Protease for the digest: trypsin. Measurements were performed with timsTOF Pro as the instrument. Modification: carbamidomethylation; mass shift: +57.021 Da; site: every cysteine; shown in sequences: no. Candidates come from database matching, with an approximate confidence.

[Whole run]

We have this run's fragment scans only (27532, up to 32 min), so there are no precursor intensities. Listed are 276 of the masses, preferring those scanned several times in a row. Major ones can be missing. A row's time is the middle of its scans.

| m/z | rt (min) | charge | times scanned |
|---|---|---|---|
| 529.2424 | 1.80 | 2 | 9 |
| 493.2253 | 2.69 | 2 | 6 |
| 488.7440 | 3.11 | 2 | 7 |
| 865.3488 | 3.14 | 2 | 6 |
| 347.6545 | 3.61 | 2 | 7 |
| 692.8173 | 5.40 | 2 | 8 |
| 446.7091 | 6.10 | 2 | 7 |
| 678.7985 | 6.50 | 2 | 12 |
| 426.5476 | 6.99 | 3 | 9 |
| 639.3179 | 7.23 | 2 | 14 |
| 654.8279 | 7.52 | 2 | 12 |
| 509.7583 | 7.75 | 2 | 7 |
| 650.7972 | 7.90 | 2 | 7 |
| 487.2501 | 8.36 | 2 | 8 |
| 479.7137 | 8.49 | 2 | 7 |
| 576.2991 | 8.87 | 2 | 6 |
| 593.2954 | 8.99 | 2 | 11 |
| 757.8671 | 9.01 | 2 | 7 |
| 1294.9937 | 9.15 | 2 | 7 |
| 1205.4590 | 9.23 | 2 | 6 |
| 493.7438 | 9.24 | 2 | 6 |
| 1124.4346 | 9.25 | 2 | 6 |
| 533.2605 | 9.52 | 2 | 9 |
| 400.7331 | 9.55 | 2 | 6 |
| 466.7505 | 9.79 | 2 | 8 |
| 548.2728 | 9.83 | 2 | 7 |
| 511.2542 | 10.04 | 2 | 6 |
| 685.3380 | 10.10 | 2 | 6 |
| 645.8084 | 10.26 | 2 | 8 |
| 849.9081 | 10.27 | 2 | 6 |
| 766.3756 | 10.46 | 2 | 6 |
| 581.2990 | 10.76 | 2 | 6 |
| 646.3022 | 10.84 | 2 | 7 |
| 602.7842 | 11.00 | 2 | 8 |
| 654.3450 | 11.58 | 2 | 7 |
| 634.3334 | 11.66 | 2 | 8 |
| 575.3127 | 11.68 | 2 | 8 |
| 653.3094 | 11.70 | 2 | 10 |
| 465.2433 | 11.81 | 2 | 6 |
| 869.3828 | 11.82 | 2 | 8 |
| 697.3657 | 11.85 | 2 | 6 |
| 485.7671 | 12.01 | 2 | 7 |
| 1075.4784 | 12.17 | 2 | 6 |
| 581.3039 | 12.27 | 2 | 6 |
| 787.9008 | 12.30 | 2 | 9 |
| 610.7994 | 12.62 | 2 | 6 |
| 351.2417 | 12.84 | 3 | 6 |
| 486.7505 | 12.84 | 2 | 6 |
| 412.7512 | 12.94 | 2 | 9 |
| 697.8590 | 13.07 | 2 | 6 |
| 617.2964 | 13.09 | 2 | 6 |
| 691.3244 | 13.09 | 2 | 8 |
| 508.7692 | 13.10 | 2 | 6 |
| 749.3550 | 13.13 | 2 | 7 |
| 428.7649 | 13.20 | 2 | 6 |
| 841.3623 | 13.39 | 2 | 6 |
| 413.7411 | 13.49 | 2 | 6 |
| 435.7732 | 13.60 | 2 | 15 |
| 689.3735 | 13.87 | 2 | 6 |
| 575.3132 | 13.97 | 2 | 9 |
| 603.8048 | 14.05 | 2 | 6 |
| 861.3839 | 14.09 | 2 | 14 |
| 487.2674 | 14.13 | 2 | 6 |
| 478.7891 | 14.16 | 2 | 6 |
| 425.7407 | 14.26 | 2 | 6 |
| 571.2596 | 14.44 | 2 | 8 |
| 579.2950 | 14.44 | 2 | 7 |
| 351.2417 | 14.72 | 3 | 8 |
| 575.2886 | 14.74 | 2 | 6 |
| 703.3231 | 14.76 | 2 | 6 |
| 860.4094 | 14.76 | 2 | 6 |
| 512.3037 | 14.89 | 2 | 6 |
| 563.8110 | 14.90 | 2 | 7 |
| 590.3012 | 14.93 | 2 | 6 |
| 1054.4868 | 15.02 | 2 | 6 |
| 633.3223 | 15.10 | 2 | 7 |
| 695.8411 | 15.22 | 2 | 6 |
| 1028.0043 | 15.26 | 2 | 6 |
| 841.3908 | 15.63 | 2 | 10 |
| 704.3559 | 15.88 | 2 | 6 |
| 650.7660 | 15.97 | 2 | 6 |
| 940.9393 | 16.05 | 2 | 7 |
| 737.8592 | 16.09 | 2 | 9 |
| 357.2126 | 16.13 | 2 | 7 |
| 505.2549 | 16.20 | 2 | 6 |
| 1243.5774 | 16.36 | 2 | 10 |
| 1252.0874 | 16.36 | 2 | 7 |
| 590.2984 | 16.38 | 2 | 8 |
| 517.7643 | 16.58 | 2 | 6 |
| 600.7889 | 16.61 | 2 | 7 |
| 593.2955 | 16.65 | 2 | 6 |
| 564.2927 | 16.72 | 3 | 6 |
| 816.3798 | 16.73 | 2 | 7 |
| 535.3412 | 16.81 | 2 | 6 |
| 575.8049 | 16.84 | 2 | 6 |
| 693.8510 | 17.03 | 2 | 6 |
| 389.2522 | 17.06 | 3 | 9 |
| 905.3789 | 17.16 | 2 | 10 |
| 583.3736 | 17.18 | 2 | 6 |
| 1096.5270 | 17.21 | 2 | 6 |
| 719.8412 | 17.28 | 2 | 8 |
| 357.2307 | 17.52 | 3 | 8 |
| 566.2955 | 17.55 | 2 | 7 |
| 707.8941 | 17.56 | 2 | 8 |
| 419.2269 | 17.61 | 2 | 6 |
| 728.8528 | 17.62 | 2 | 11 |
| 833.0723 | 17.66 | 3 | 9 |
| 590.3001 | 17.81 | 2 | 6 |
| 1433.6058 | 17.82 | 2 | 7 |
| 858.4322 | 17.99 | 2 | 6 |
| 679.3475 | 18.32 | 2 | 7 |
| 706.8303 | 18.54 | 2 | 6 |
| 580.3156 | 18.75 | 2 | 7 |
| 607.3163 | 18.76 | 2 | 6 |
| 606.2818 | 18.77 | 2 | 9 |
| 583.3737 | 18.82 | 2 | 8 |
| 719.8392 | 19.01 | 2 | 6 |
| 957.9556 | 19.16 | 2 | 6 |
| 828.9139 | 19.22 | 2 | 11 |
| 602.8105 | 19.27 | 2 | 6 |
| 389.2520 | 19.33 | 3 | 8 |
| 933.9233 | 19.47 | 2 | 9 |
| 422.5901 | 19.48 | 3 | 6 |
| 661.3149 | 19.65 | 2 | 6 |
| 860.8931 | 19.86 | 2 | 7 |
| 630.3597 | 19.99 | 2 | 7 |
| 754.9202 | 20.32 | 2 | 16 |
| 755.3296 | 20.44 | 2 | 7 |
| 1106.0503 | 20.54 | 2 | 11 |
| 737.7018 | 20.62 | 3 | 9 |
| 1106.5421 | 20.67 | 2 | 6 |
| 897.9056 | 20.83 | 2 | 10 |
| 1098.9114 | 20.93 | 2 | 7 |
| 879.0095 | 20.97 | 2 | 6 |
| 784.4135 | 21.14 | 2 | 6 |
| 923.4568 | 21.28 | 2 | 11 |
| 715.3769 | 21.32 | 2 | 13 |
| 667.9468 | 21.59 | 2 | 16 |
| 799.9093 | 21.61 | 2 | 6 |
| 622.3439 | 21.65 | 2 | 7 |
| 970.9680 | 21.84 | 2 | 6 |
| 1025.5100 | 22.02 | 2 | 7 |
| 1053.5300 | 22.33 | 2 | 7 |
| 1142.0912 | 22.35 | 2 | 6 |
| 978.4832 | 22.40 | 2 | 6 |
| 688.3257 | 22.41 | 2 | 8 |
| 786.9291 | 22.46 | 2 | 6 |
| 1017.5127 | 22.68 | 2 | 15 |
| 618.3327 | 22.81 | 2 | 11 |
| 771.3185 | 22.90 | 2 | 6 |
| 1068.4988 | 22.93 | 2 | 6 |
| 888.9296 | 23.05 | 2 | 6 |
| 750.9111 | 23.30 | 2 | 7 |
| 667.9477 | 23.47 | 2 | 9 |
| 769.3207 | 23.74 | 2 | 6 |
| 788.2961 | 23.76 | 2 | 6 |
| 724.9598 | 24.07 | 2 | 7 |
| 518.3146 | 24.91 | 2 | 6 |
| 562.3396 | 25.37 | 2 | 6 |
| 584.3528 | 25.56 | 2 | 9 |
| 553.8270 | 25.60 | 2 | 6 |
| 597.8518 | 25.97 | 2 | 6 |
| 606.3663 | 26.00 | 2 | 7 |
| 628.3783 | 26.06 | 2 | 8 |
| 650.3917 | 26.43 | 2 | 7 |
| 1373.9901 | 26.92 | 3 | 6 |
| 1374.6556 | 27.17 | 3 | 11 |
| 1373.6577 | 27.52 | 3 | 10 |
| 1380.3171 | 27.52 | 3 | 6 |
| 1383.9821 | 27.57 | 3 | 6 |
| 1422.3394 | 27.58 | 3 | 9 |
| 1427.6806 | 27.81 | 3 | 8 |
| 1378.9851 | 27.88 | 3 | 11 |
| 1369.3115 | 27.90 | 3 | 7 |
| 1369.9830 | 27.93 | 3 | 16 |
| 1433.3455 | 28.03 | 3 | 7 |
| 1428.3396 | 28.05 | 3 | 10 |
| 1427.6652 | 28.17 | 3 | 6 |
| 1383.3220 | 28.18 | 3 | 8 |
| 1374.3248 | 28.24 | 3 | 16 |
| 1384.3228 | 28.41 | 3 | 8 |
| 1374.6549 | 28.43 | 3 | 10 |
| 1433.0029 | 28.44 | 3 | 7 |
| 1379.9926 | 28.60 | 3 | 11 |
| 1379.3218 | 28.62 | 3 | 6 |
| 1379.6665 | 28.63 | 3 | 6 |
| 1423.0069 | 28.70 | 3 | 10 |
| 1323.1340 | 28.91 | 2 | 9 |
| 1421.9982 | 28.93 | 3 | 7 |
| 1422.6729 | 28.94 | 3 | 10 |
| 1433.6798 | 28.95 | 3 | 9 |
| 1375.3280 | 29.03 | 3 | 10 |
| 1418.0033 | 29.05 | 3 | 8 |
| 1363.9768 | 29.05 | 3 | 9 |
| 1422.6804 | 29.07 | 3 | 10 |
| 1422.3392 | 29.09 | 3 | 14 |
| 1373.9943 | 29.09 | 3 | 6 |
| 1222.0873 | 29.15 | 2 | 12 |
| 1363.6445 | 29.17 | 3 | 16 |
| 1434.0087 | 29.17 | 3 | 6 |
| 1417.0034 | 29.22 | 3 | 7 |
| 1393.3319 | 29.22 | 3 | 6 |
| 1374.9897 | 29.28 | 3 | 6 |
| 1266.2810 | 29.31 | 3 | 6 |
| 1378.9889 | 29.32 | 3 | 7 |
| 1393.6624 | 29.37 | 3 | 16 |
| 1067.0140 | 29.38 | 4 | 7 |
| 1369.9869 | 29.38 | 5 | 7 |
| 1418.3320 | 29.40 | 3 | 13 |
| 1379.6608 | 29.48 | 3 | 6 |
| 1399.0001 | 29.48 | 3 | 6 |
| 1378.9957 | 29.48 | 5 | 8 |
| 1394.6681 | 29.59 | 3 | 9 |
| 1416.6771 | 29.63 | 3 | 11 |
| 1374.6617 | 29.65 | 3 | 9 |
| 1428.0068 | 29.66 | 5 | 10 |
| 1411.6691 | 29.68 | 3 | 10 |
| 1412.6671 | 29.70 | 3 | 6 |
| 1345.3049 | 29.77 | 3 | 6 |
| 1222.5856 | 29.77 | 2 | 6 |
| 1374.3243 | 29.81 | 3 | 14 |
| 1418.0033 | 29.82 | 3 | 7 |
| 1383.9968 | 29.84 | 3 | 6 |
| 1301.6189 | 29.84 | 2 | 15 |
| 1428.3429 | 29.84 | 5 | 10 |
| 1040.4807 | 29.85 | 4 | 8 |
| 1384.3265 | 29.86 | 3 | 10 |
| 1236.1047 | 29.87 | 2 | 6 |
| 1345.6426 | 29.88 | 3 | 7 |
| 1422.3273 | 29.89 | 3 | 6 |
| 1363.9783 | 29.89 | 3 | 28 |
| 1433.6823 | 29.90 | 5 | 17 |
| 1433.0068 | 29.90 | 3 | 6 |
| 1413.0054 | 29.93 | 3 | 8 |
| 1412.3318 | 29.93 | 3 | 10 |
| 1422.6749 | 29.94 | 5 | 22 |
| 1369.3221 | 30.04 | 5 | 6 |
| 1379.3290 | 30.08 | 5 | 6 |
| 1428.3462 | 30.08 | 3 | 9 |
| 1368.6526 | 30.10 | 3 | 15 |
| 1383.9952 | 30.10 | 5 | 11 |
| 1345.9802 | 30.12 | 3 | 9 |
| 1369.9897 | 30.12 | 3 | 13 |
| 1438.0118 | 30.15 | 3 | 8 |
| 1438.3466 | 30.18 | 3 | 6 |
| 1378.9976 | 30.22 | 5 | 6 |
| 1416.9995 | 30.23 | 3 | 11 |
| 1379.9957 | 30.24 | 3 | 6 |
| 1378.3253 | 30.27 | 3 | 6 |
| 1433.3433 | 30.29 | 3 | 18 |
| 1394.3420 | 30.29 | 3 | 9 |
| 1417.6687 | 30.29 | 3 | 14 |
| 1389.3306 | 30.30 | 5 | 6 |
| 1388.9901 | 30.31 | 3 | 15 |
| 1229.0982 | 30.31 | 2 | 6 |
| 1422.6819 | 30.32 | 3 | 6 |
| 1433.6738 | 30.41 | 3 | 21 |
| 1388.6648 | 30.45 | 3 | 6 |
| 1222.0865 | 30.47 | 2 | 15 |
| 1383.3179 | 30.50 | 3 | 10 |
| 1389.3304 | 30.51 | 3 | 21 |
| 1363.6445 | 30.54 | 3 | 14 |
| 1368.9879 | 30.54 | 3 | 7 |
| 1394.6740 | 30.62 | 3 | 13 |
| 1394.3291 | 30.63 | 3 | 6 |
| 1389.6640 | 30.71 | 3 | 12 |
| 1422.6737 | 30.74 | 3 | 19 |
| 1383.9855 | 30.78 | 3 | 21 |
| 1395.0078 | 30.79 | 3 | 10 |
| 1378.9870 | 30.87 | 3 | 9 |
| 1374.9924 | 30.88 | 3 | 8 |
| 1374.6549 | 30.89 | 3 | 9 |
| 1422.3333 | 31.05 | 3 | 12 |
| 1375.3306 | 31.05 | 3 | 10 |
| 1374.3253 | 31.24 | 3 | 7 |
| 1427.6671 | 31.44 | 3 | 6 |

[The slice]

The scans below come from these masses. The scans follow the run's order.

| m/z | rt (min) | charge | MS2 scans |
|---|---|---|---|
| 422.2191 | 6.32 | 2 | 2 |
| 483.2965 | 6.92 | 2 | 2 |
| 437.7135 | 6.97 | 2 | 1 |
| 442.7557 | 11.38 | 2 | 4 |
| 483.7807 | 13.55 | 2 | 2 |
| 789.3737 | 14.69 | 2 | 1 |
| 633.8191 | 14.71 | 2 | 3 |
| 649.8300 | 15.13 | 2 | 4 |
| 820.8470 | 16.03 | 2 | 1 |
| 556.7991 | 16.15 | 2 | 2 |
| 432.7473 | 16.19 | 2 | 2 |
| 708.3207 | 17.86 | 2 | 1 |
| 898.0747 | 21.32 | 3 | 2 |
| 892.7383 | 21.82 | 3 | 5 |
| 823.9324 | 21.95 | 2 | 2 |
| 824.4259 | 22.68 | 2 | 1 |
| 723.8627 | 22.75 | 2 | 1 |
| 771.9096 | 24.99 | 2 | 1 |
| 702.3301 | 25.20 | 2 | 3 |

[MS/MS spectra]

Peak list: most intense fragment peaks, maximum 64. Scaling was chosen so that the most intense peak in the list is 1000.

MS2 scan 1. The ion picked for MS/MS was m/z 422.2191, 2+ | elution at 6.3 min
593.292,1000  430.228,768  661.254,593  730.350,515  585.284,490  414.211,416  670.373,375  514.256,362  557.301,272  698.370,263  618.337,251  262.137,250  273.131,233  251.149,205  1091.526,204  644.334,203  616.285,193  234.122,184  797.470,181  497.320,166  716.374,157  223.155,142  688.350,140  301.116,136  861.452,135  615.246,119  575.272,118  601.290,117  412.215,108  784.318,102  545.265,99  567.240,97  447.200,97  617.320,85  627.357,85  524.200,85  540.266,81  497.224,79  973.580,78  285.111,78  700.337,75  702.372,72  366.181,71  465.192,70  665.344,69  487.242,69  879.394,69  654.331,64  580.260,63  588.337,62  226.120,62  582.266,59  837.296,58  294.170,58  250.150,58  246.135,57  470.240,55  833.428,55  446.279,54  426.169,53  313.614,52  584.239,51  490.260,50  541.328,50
Annotated peaks: y2 +DK (262.137) | y4 +PA (430.228) | y5 +Y (593.292) | y6 +H (730.350) | b2 +IH (251.149) | b3 +Y (414.211) | y4-H2O (412.215) | a2 (223.155)
Match: IHYPADK
Match confidence: 90%
Also possible: -

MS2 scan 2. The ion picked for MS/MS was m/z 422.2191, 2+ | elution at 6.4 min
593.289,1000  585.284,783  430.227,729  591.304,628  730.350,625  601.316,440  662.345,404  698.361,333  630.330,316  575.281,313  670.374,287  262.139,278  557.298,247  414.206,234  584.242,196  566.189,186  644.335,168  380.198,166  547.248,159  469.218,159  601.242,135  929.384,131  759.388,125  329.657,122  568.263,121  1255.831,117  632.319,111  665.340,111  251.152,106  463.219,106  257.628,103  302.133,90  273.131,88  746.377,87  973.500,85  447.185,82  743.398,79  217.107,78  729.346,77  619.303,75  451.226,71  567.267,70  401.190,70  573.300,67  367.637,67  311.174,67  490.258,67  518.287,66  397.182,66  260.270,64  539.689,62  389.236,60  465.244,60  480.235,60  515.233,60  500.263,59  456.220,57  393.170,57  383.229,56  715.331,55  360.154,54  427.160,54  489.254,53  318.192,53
Same precursor as scan 1 and at about the same time. Recurring here: scan 1's b2, b3, y2, y4, y5 and y6.
Annotated peaks: y2 +DK (262.139) | y4 +PA (430.227) | y5 +Y (593.289) | y6 +H (730.350) | b2 +IH (251.152) | b3 +Y (414.206) | y5-H2O (575.281) | internal YPAD (447.185) | internal HYPA (469.218)
Match: IHYPADK
Match confidence: 80%
Also possible: -

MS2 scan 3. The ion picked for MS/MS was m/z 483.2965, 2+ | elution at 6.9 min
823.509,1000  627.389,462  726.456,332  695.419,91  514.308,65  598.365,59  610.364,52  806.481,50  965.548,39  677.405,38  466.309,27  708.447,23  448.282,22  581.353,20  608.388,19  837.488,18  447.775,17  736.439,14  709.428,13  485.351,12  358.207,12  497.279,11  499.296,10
Annotated peaks: y3 +PNK (358.207) | y4 +R (514.308) | y5 +I (627.389) | y6 +V (726.456) | y7 +P (823.509) | y8++ +A (447.775) | b6 (608.388) | y4-NH3 (497.279) | y5-NH3 (610.364) | y6-NH3 (709.428) | y7-NH3 (806.481) | internal PVIR (466.309) | internal PVIRPN (677.405)
Match: AAPVIRPNK
Match confidence: 99%
Also possible: -

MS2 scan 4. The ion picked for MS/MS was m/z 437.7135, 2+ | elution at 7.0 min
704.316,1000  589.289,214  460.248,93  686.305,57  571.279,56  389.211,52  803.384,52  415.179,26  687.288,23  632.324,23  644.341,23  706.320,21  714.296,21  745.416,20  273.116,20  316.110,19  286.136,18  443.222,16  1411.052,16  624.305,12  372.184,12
Annotated peaks: y3 +VDR (389.211) | y4 +A (460.248) | y5 +E (589.289) | y6 +D (704.316) | y7 +V (803.384) | b3 +AVD (286.136) | b4 +E (415.179) | y2-NH3 (273.116) | y3-NH3 (372.184) | y4-NH3 (443.222) | y5-H2O (571.279) | y6-H2O (686.305) | y6-NH3 (687.288) | internal DEA (316.110)
Match: AVDEAVDR
Match confidence: 99%
Also possible: -

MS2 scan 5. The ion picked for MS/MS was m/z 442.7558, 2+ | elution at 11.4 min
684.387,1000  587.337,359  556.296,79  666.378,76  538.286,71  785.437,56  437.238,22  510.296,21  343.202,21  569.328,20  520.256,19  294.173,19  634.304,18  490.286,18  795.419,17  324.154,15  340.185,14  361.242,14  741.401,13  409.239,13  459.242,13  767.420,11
Annotated peaks: y3 +LTK (361.242) | y4 +E (490.286) | y5 +P (587.337) | y5++ (294.173) | y6 +P (684.387) | y7 +T (785.437) | y5-H2O (569.328) | y6-H2O (666.378) | y7-H2O (767.420) | internal PPE (324.154) | internal PEL (340.185) | internal PPEL (437.238) | internal PPELT (538.286)
Match: VTPPELTK
Match confidence: 99%
Also possible: -

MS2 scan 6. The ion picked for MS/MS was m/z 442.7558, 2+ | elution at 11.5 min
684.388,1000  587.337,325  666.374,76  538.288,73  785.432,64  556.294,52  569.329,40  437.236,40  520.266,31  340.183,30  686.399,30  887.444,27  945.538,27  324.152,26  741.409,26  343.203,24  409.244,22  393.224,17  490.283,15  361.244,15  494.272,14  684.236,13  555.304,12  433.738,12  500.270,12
The same precursor as scan 5 and at about the same time. The peaks in common include that scan's y3, y4, y5, y6 and y7.
Annotated peaks: y3 +LTK (361.244) | y4 +E (490.283) | y5 +P (587.337) | y6 +P (684.388) | y7 +T (785.432) | y7++ (393.224) | y5-H2O (569.329) | y6-H2O (666.374) | internal PPE (324.152) | internal PEL (340.183) | internal PPEL (437.236) | internal PPELT (538.288)
Match: VTPPELTK
Match confidence: 99%
Also possible: -

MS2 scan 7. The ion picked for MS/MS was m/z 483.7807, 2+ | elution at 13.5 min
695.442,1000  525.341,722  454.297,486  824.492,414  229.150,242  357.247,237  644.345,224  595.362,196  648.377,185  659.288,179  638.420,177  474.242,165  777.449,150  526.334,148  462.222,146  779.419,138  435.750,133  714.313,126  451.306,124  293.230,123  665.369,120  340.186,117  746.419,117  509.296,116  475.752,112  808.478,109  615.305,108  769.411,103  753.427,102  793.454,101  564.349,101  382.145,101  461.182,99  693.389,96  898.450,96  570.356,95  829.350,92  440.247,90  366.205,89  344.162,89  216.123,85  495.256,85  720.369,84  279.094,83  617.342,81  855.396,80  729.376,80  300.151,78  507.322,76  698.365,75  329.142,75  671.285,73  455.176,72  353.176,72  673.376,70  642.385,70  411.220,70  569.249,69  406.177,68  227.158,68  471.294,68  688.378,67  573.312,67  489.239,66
Annotated peaks: y2 +PL (229.150) | y3 +K (357.247) | y4 +P (454.297) | y5 +A (525.341) | y6 +I (638.420) | y7 +G (695.442) | y8 +E (824.492) | b4 (329.142) | b6-H2O (495.256) | internal EGI (300.151)
Match: AAEGIAPKPL
Match confidence: 99%
Also possible: -

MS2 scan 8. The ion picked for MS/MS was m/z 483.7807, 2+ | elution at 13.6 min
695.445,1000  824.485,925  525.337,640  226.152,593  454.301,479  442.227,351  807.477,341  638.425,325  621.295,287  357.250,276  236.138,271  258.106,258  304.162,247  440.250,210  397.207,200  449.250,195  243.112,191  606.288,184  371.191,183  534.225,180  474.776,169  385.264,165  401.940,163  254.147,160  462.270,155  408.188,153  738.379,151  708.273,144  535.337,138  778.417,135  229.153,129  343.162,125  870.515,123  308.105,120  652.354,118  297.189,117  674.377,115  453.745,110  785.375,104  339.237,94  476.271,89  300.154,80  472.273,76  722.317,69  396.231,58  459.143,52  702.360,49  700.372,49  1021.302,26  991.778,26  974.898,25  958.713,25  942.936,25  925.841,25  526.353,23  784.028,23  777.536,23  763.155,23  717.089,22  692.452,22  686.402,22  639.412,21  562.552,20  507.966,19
Same precursor as scan 7 and at about the same time. Recurring here: scan 7's y2, y3, y4, y5, y6, y7 and y8.
Annotated peaks: y2 +PL (229.153) | y3 +K (357.250) | y4 +P (454.301) | y5 +A (525.337) | y6 +I (638.425) | y7 +G (695.445) | y8 +E (824.485) | b5 (442.227) | y3-H2O (339.237) | precursor-H2O++ (474.776) | internal PK (226.152) | internal AEG (258.106) | internal APK (297.189) | internal EGI (300.154) | internal AEGI (371.191)
Match: AAEGIAPKPL
Match confidence: 99%
Also possible: -

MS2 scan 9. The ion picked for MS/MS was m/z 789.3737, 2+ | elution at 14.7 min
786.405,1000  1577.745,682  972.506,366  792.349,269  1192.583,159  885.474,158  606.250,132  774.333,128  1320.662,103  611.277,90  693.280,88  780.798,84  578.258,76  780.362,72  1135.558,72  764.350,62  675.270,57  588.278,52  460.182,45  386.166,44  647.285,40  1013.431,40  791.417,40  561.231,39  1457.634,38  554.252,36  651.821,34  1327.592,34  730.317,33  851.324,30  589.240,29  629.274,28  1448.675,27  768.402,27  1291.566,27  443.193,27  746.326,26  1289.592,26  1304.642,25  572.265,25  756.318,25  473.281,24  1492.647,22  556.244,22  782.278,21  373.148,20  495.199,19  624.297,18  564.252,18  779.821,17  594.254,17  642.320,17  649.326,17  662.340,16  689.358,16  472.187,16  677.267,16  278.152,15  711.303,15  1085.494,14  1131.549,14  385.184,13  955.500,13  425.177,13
Annotated peaks: y4 (473.281) | y6 +TD (689.358) | y7 +P (786.405) | y8 +V (885.474) | y9 +S (972.506) | y10 +Y (1135.558) | y11 +G (1192.583) | y12 +Q (1320.662) | b4 (386.166) | b5 +G (443.193) | b6 +Y (606.250) | b7 +S (693.280) | b8 +V (792.349) | b13 (1289.592) | y7-H2O (768.402) | y11-NH3++ (588.278) | y12-H2O++ (651.821) | b5-H2O (425.177) | b7-H2O (675.270) | b8-H2O (774.333) | a6 (578.258) | a8 (764.350) | precursor-H2O++ (780.362) | precursor (1577.745)
Match: AGEQGYSVPTDAINR
Match confidence: 99%
Also possible: -

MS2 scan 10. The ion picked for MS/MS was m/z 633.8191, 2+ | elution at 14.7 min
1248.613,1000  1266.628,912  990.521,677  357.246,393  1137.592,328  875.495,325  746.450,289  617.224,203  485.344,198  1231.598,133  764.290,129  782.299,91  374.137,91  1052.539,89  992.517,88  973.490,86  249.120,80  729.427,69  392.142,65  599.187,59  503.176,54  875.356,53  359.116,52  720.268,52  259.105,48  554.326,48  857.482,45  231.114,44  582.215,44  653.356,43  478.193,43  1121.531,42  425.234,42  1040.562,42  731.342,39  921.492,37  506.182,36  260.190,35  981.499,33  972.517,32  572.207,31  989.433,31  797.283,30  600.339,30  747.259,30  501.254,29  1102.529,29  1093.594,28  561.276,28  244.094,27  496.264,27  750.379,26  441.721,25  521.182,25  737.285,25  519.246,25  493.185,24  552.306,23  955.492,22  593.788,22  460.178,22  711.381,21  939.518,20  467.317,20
Annotated peaks: y3 +PLK (357.246) | y4 +K (485.344) | y6 +NF (746.450) | y7 +E (875.495) | y8 +D (990.521) | y9 +F (1137.592) | b3 +EFD (392.142) | b4 +E (521.182) | b6 +NF (782.299) | y6-NH3 (729.427) | y7-H2O (857.482) | y8-H2O (972.517) | y8-NH3 (973.490) | b2-H2O (259.105) | b3-H2O (374.137) | b4-H2O (503.176) | b5-H2O (617.224) | b6-H2O (764.290) | b8-H2O (989.433) | b9-H2O (1102.529) | a2 (249.120) | precursor (1266.628) | internal EN (244.094) | internal DEN (359.116) | internal FDEN (506.182)
Match: EFDENFKPLK
Match confidence: 50%
Also possible: EFDENFKPIK (confidence 50%)
The sequence fits with Ile and with Leu.

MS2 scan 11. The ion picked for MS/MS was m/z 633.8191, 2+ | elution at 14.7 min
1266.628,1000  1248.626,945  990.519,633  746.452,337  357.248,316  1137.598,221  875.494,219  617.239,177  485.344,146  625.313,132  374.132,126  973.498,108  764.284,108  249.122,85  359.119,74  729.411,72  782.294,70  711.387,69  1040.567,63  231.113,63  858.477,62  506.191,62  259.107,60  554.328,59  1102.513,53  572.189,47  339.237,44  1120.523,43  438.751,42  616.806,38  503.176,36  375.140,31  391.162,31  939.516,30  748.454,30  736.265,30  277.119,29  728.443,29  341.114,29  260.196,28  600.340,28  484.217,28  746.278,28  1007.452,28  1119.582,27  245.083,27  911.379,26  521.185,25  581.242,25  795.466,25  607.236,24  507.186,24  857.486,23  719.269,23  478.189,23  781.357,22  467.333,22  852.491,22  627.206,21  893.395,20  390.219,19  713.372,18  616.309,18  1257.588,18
Annotated peaks: y2 +LK (260.196) | y3 +P (357.248) | y4 +K (485.344) | y6 +NF (746.452) | y7 +E (875.494) | y8 +D (990.519) | y9 +F (1137.598) | b2 +EF (277.119) | b4 +DE (521.185) | b6 +NF (782.294) | b8 +KP (1007.452) | b9 +L (1120.523) | y3-H2O (339.237) | y4-H2O (467.333) | y7-H2O (857.486) | y7-NH3 (858.477) | y8-NH3 (973.498) | y9-H2O (1119.582) | b2-H2O (259.107) | b3-H2O (374.132) | b4-H2O (503.176) | b6-H2O (764.284) | b9-H2O (1102.513) | a2 (249.122) | precursor-NH3++ (625.313) | precursor (1266.628) | internal DEN (359.119) | internal ENF (391.162)
Match: EFDENFKPLK
Match confidence: 50%
Also possible: EFDENFKPIK (confidence 50%)
The sequence fits with Ile and with Leu.

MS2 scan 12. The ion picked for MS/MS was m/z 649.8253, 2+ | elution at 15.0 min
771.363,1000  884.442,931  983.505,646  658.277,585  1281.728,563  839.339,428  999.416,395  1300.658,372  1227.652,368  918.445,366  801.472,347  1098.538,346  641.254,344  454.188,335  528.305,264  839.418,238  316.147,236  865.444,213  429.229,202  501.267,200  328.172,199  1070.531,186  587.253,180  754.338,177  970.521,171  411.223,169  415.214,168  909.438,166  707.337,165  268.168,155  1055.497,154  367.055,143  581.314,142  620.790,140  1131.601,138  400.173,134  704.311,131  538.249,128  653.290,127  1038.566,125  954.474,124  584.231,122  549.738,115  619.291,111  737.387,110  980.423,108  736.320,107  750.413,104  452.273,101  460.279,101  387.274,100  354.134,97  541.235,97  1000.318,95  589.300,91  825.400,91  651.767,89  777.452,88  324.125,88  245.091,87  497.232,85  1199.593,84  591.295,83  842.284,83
Annotated peaks: y5 (587.253) | y6 +A (658.277) | y7 +L (771.363) | y8 +L (884.442) | y9 +V (983.505) | y10 +D (1098.538) | y11 +T (1199.593) | b3 +VTD (316.147) | b4 +V (415.214) | b5 +L (528.305) | y6-NH3 (641.254) | y7-NH3 (754.338) | y11-H2O++ (591.295)
Match: VTDVLLASHENT
Match confidence: 99%
Also possible: -

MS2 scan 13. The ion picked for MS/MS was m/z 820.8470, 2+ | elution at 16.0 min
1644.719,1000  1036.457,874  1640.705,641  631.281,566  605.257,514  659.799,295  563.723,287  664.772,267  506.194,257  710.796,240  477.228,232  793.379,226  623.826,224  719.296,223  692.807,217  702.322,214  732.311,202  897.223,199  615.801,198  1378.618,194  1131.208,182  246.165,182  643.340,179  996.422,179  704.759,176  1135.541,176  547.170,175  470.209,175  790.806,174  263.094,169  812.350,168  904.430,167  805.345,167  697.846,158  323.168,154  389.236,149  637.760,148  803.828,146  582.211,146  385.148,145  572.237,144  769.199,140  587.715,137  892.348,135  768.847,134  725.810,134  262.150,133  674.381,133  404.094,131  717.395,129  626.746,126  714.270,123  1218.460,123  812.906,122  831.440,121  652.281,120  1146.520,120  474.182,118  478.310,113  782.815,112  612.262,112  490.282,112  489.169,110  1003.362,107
Annotated peaks: y3 +IEK (389.236) | y4 +T (490.282) | y7 +GDM (793.379) | y9 +NE (1036.457) | y10 +V (1135.541) | y12 +DQ (1378.618) | b4 (506.194) | b5 +V (605.257) | b6 +N (719.296) | b4-NH3 (489.169) | b9-NH3 (1003.362) | precursor-NH3++ (812.350) | precursor (1640.705)
Match: FDDQVNEGDMTIEK
Match confidence: 90%
Also possible: -

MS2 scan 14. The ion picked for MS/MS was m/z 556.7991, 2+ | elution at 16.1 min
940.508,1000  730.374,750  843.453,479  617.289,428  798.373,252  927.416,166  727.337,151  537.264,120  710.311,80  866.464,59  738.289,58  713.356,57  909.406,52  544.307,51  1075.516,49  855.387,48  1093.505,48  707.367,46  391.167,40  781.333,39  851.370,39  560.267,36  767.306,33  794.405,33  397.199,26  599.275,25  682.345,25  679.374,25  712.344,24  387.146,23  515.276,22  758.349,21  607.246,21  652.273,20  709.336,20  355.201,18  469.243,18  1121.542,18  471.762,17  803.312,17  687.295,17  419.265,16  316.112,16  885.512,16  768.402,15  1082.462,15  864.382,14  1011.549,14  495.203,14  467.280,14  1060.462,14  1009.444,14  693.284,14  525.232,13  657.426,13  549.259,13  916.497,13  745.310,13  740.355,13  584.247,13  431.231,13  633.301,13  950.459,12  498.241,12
Annotated peaks: y4 (560.267) | y5 +G (617.289) | y6 +I (730.374) | y7 +L (843.453) | y8 +P (940.508) | y9 +A (1011.549) | y5-H2O (599.275) | internal PLIGY (544.307) | internal PLIGYY (707.367)
Match: TAPLIGYYSK
Match confidence: 99%
Also possible: -

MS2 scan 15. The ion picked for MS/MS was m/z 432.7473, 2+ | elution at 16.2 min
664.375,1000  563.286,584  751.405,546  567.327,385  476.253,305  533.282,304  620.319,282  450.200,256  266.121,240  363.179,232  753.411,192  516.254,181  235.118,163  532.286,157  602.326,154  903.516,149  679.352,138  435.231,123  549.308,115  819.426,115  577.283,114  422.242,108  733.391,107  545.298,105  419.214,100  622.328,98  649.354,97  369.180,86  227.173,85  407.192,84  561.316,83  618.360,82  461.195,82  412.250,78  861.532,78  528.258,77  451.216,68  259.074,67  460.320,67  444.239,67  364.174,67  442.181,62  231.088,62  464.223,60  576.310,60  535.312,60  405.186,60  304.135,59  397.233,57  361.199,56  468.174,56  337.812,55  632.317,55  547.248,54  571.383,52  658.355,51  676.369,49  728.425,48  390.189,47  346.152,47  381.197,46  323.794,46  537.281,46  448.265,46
Annotated peaks: y5 (567.327) | y6 +P (664.375) | y7 +S (751.405) | b4 (435.231) | b5 +Q (563.286) | b6 +L (676.369) | b7 +G (733.391) | y4-H2O (412.250) | b6-H2O (658.355) | internal PHQLG (533.282)
Match: ISPHQLGL
Match confidence: 99%
Also possible: -

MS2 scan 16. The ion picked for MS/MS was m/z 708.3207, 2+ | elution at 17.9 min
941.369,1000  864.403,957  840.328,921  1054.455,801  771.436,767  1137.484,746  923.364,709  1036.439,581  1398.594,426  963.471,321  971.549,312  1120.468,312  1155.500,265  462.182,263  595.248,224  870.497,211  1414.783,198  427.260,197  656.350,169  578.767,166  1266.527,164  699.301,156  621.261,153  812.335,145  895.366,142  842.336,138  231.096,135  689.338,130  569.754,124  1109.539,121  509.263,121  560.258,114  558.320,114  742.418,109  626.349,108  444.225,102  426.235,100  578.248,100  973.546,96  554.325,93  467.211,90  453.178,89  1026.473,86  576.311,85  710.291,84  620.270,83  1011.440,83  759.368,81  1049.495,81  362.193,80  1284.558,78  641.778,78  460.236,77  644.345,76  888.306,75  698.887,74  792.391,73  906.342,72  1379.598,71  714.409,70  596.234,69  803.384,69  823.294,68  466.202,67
Annotated peaks: y3 +TEL (362.193) | y5 +TL (576.311) | b4 (466.202) | b5 +E (595.248) | b7 +NM (840.328) | b8 +T (941.369) | b9 +L (1054.455) | b10 +T (1155.500) | b10++ (578.248) | b11 +E (1284.558) | y5-H2O (558.320) | y6-H2O (689.338) | y7-H2O (803.384) | b7-NH3 (823.294) | b8-H2O (923.364) | b8-H2O++ (462.182) | b9-H2O (1036.439) | b10-H2O (1137.484) | b10-NH3++ (569.754) | b11-H2O (1266.527) | a7 (812.335) | internal TE (231.096)
Match: HAEQENMTLTEL
Match confidence: 99%
Also possible: -

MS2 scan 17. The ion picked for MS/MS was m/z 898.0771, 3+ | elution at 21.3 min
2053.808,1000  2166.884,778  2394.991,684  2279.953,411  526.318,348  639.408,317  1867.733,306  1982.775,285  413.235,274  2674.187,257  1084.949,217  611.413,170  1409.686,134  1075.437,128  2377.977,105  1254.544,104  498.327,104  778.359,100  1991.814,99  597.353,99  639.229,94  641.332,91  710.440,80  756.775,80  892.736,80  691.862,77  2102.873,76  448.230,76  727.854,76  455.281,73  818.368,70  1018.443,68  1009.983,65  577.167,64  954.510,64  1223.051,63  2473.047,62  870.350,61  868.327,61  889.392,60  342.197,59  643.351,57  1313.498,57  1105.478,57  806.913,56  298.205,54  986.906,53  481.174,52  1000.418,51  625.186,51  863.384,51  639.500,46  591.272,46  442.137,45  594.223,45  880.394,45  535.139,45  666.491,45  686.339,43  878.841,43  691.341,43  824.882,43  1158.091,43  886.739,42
Annotated peaks: y5 (639.229) | y7 +TQ (868.327) | y16 (1867.733) | y17 +D (1982.775) | y18 +A (2053.808) | y19 +L (2166.884) | y20 +I (2279.953) | y21 +D (2394.991) | y22++ +L (1254.544) | b3 +ALL (298.205) | b4 +D (413.235) | b5 +I (526.318) | b6 +L (639.408) | b7 +A (710.440) | b9 +DE (954.510) | b13++ (691.862) | y19-CH4SO (2102.873) | y19-NH3++ (1075.437) | y21-NH3 (2377.977) | a5 (498.327) | a6 (611.413) | internal LLDI (455.281)
Match: ALLDILADEKENGPEDTTQDDDM[+15.9949]K
Match confidence: 90%
Also possible: -

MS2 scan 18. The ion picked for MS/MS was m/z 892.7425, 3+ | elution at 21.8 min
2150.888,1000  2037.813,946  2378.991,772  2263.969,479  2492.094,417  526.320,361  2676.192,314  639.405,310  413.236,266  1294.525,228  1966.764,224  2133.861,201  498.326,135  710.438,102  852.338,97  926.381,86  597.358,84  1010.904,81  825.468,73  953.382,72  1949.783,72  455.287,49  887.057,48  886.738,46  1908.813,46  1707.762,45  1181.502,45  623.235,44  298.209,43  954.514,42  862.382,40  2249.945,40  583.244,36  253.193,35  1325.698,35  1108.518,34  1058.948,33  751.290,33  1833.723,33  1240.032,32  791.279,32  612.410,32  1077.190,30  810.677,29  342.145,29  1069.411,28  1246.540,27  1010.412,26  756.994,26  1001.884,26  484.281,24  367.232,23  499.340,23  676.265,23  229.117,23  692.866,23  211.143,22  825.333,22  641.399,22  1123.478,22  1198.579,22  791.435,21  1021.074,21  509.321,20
Compared with scan 17, this peptide measures about 16.00 Da lighter. Shared peaks include scan 17's b3, b4, b5, b6, b7 and b9. Moved by the same mass: that scan's y5 to 623.235, y7 to 852.338, y17 to 1966.764, y18 to 2037.813, y19 to 2150.888.
Annotated peaks: y5 (623.235) | y6 +Q (751.290) | y7 +T (852.338) | y8 +T (953.382) | y11 +PED (1294.525) | y12++ +G (676.265) | y16++ (926.381) | y17 +D (1966.764) | y18 +A (2037.813) | y19 +L (2150.888) | y20 +I (2263.969) | y21 +D (2378.991) | y22 +L (2492.094) | y22++ (1246.540) | b3 +ALL (298.209) | b4 +D (413.236) | b5 +I (526.320) | b6 +L (639.405) | b7 +A (710.438) | b8 +D (825.468) | b9 +E (954.514) | b12 +KEN (1325.698) | y16-H2O (1833.723) | y17-NH3 (1949.783) | y18-H2O++ (1010.412) | y18-NH3++ (1010.904) | y19-NH3 (2133.861) | y20-H2O++ (1123.478) | y21-NH3++ (1181.502) | a5 (498.326) | precursor-H2O+++ (886.738) | precursor-NH3+++ (887.057) | precursor (2676.192) | internal LD (229.117) | internal LLDI (455.287)
Match: ALLDILADEKENGPEDTTQDDDMK
Match confidence: 99%
Also possible: -

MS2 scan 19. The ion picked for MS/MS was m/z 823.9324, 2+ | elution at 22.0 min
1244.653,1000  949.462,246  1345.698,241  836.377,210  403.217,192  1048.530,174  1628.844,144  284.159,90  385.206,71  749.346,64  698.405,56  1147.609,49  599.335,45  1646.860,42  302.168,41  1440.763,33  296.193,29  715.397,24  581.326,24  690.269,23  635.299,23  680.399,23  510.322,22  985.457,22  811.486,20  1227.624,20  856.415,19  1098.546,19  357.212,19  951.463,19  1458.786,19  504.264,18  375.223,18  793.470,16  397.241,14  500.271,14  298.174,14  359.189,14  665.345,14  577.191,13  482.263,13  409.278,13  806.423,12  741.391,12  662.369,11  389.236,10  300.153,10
Annotated peaks: y3 +EIK (389.236) | y4 +D (504.264) | y5 +M (635.299) | y6 +N (749.346) | y7 +S (836.377) | y8 +I (949.462) | y9 +V (1048.530) | y10 +V (1147.609) | y11 +P (1244.653) | y12 +T (1345.698) | y13 +L (1458.786) | b3 +STL (302.168) | b4 +T (403.217) | b5 +P (500.271) | b6 +V (599.335) | b7 +V (698.405) | b8 +I (811.486) | y11-NH3 (1227.624) | y13-H2O (1440.763) | b3-H2O (284.159) | b4-H2O (385.206) | b5-H2O (482.263) | b6-H2O (581.326) | b7-H2O (680.399) | b8-H2O (793.470) | a4 (375.223) | precursor (1646.860) | internal PVV (296.193) | internal TPV (298.174) | internal TPVV (397.241) | internal PVVI (409.278)
Match: STLTPVVISNMDEIK
Match confidence: 99%
Also possible: -

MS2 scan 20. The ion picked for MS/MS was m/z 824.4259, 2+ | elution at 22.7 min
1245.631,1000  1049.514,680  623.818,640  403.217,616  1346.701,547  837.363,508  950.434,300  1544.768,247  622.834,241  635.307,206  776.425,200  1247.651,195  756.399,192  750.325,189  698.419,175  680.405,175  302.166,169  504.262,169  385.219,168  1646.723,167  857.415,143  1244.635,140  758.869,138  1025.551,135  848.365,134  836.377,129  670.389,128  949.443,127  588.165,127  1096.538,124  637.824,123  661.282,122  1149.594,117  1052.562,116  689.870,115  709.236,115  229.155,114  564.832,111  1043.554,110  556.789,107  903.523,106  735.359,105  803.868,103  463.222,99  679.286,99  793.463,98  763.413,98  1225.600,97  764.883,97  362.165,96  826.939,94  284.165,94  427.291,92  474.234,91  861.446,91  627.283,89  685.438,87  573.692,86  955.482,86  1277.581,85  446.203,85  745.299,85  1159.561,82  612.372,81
Relative to scan 19, this peptide measures about 0.99 Da heavier. Shared peaks include that scan's b3, b4, b7, y4 and y5. Moved by the same mass: scan 19's y6 to 750.325, y7 to 837.363, y8 to 950.434, y9 to 1049.514, y11 to 1245.631.
Annotated peaks: y4 (504.262) | y5 +M (635.307) | y6 +N[+0.9840] (750.325) | y7 +S (837.363) | y8 +I (950.434) | y9 +V (1049.514) | y11 +PV (1245.631) | y12 +T (1346.701) | b3 +STL (302.166) | b4 +T (403.217) | b7 +PVV (698.419) | b3-H2O (284.165) | b7-H2O (680.405)
Match: STLTPVVISN[+0.9840]MDEIK
Match confidence: 99%
Also possible: -

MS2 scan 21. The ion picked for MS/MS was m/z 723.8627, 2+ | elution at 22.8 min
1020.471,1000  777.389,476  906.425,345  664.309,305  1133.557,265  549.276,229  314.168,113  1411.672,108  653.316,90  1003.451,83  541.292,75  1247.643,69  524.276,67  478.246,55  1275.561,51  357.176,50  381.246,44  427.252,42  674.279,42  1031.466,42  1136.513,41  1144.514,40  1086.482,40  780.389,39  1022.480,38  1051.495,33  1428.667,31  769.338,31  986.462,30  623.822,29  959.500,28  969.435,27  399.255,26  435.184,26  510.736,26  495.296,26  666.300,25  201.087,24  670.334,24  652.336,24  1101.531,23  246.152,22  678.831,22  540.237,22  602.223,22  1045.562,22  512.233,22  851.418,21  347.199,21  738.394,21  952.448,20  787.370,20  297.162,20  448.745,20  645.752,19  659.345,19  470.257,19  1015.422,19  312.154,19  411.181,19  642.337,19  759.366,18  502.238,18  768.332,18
Annotated peaks: y2 +AR (246.152) | y3 +T (347.199) | y4 +M (478.246) | y5 +A (549.276) | y6 +D (664.309) | y7 +L (777.389) | y8 +E (906.425) | y9 +N (1020.471) | y9++ (510.736) | y10 +I (1133.557) | y11++ +L (623.822) | y12++ +A (659.345) | b2 +EA (201.087) | b3 +L (314.168) | b4 +I (427.252) | b5 +N (541.292) | b6 +E (670.334) | y7-H2O (759.366) | y9-NH3 (1003.451) | b5-NH3 (524.276) | b6-H2O (652.336) | b6-NH3 (653.316) | b9-NH3 (952.448) | a4 (399.255) | a6 (642.337) | internal INE (357.176) | internal LINE (470.257)
Match: EALINELDAMTAR
Match confidence: 99%
Also possible: -

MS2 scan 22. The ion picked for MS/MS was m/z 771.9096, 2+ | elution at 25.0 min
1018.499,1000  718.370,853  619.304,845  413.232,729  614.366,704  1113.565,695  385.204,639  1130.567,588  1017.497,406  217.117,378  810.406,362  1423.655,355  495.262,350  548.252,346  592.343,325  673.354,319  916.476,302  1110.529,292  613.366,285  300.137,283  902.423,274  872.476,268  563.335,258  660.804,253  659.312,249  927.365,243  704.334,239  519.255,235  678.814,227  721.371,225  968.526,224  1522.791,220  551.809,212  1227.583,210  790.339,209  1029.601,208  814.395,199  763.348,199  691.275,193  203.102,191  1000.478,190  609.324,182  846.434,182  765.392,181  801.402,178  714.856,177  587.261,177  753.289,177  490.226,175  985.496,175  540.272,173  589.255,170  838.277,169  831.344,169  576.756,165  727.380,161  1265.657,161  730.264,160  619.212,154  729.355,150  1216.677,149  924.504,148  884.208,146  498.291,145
Annotated peaks: y2 +PT (217.117) | y4 +PV (413.232) | y9 (924.504) | b4 (385.204) | b6 +YA (619.304) | b7 +V (718.370) | b8 +Q (846.434) | b10 +NG (1017.497) | b11 +I (1130.567) | b10-NH3 (1000.478) | b11-NH3 (1113.565)
Match: DVVAYAVQNGIPVPT
Match confidence: 99%
Also possible: -

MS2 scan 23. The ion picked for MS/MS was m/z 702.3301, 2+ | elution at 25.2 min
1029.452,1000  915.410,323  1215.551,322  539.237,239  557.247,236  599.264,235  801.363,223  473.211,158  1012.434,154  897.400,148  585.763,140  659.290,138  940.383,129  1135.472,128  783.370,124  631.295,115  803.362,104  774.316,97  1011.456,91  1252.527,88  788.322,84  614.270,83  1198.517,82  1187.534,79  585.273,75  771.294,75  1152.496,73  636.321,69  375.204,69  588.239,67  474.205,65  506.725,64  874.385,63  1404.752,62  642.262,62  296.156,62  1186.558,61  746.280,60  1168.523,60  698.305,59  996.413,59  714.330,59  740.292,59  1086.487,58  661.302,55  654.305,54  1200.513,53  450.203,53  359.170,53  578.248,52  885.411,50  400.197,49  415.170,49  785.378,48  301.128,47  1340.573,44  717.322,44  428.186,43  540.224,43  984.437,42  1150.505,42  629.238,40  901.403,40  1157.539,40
Annotated peaks: y3 +WVA (375.204) | b5 (557.247) | b6 +P (654.305) | b7 +F (801.363) | b8 +N (915.410) | b9 +N (1029.452) | b10 +W (1215.551) | b3-NH3 (296.156) | b5-H2O (539.237) | b5-NH3 (540.224) | b7-H2O (783.370) | b8-H2O (897.400) | b9-H2O (1011.456) | b9-NH3 (1012.434) | b10-NH3 (1198.517) | a10 (1187.534) | internal NW (301.128) | internal PFN (359.170) | internal NNW (415.170) | internal PFNN (473.211) | internal PFNNW (659.290)
Match: QLAEDPFNNWVA
Match confidence: 99%
Also possible: -

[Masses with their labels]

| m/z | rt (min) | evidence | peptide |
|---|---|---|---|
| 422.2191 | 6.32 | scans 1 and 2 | IHYPADK |
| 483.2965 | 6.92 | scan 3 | AAPVIRPNK |
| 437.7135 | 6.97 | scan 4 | AVDEAVDR |
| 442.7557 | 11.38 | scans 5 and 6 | VTPPELTK |
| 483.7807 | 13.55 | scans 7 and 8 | AAEGIAPKPL |
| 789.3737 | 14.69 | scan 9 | AGEQGYSVPTDAINR |
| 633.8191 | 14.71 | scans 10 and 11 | EFDENFKPLK (I or L uncertain) |
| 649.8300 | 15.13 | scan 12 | VTDVLLASHENT |
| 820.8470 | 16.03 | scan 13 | FDDQVNEGDMTIEK |
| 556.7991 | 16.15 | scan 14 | TAPLIGYYSK |
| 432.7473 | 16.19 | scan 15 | ISPHQLGL |
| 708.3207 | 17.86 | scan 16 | HAEQENMTLTEL |
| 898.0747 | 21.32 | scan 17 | ALLDILADEKENGPEDTTQDDDM[+15.9949]K |
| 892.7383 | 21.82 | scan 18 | ALLDILADEKENGPEDTTQDDDMK |
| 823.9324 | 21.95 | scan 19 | STLTPVVISNMDEIK |
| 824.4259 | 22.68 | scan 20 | STLTPVVISN[+0.9840]MDEIK |
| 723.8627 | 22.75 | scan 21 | EALINELDAMTAR |
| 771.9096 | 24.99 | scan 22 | DVVAYAVQNGIPVPT |
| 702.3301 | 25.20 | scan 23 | QLAEDPFNNWVA |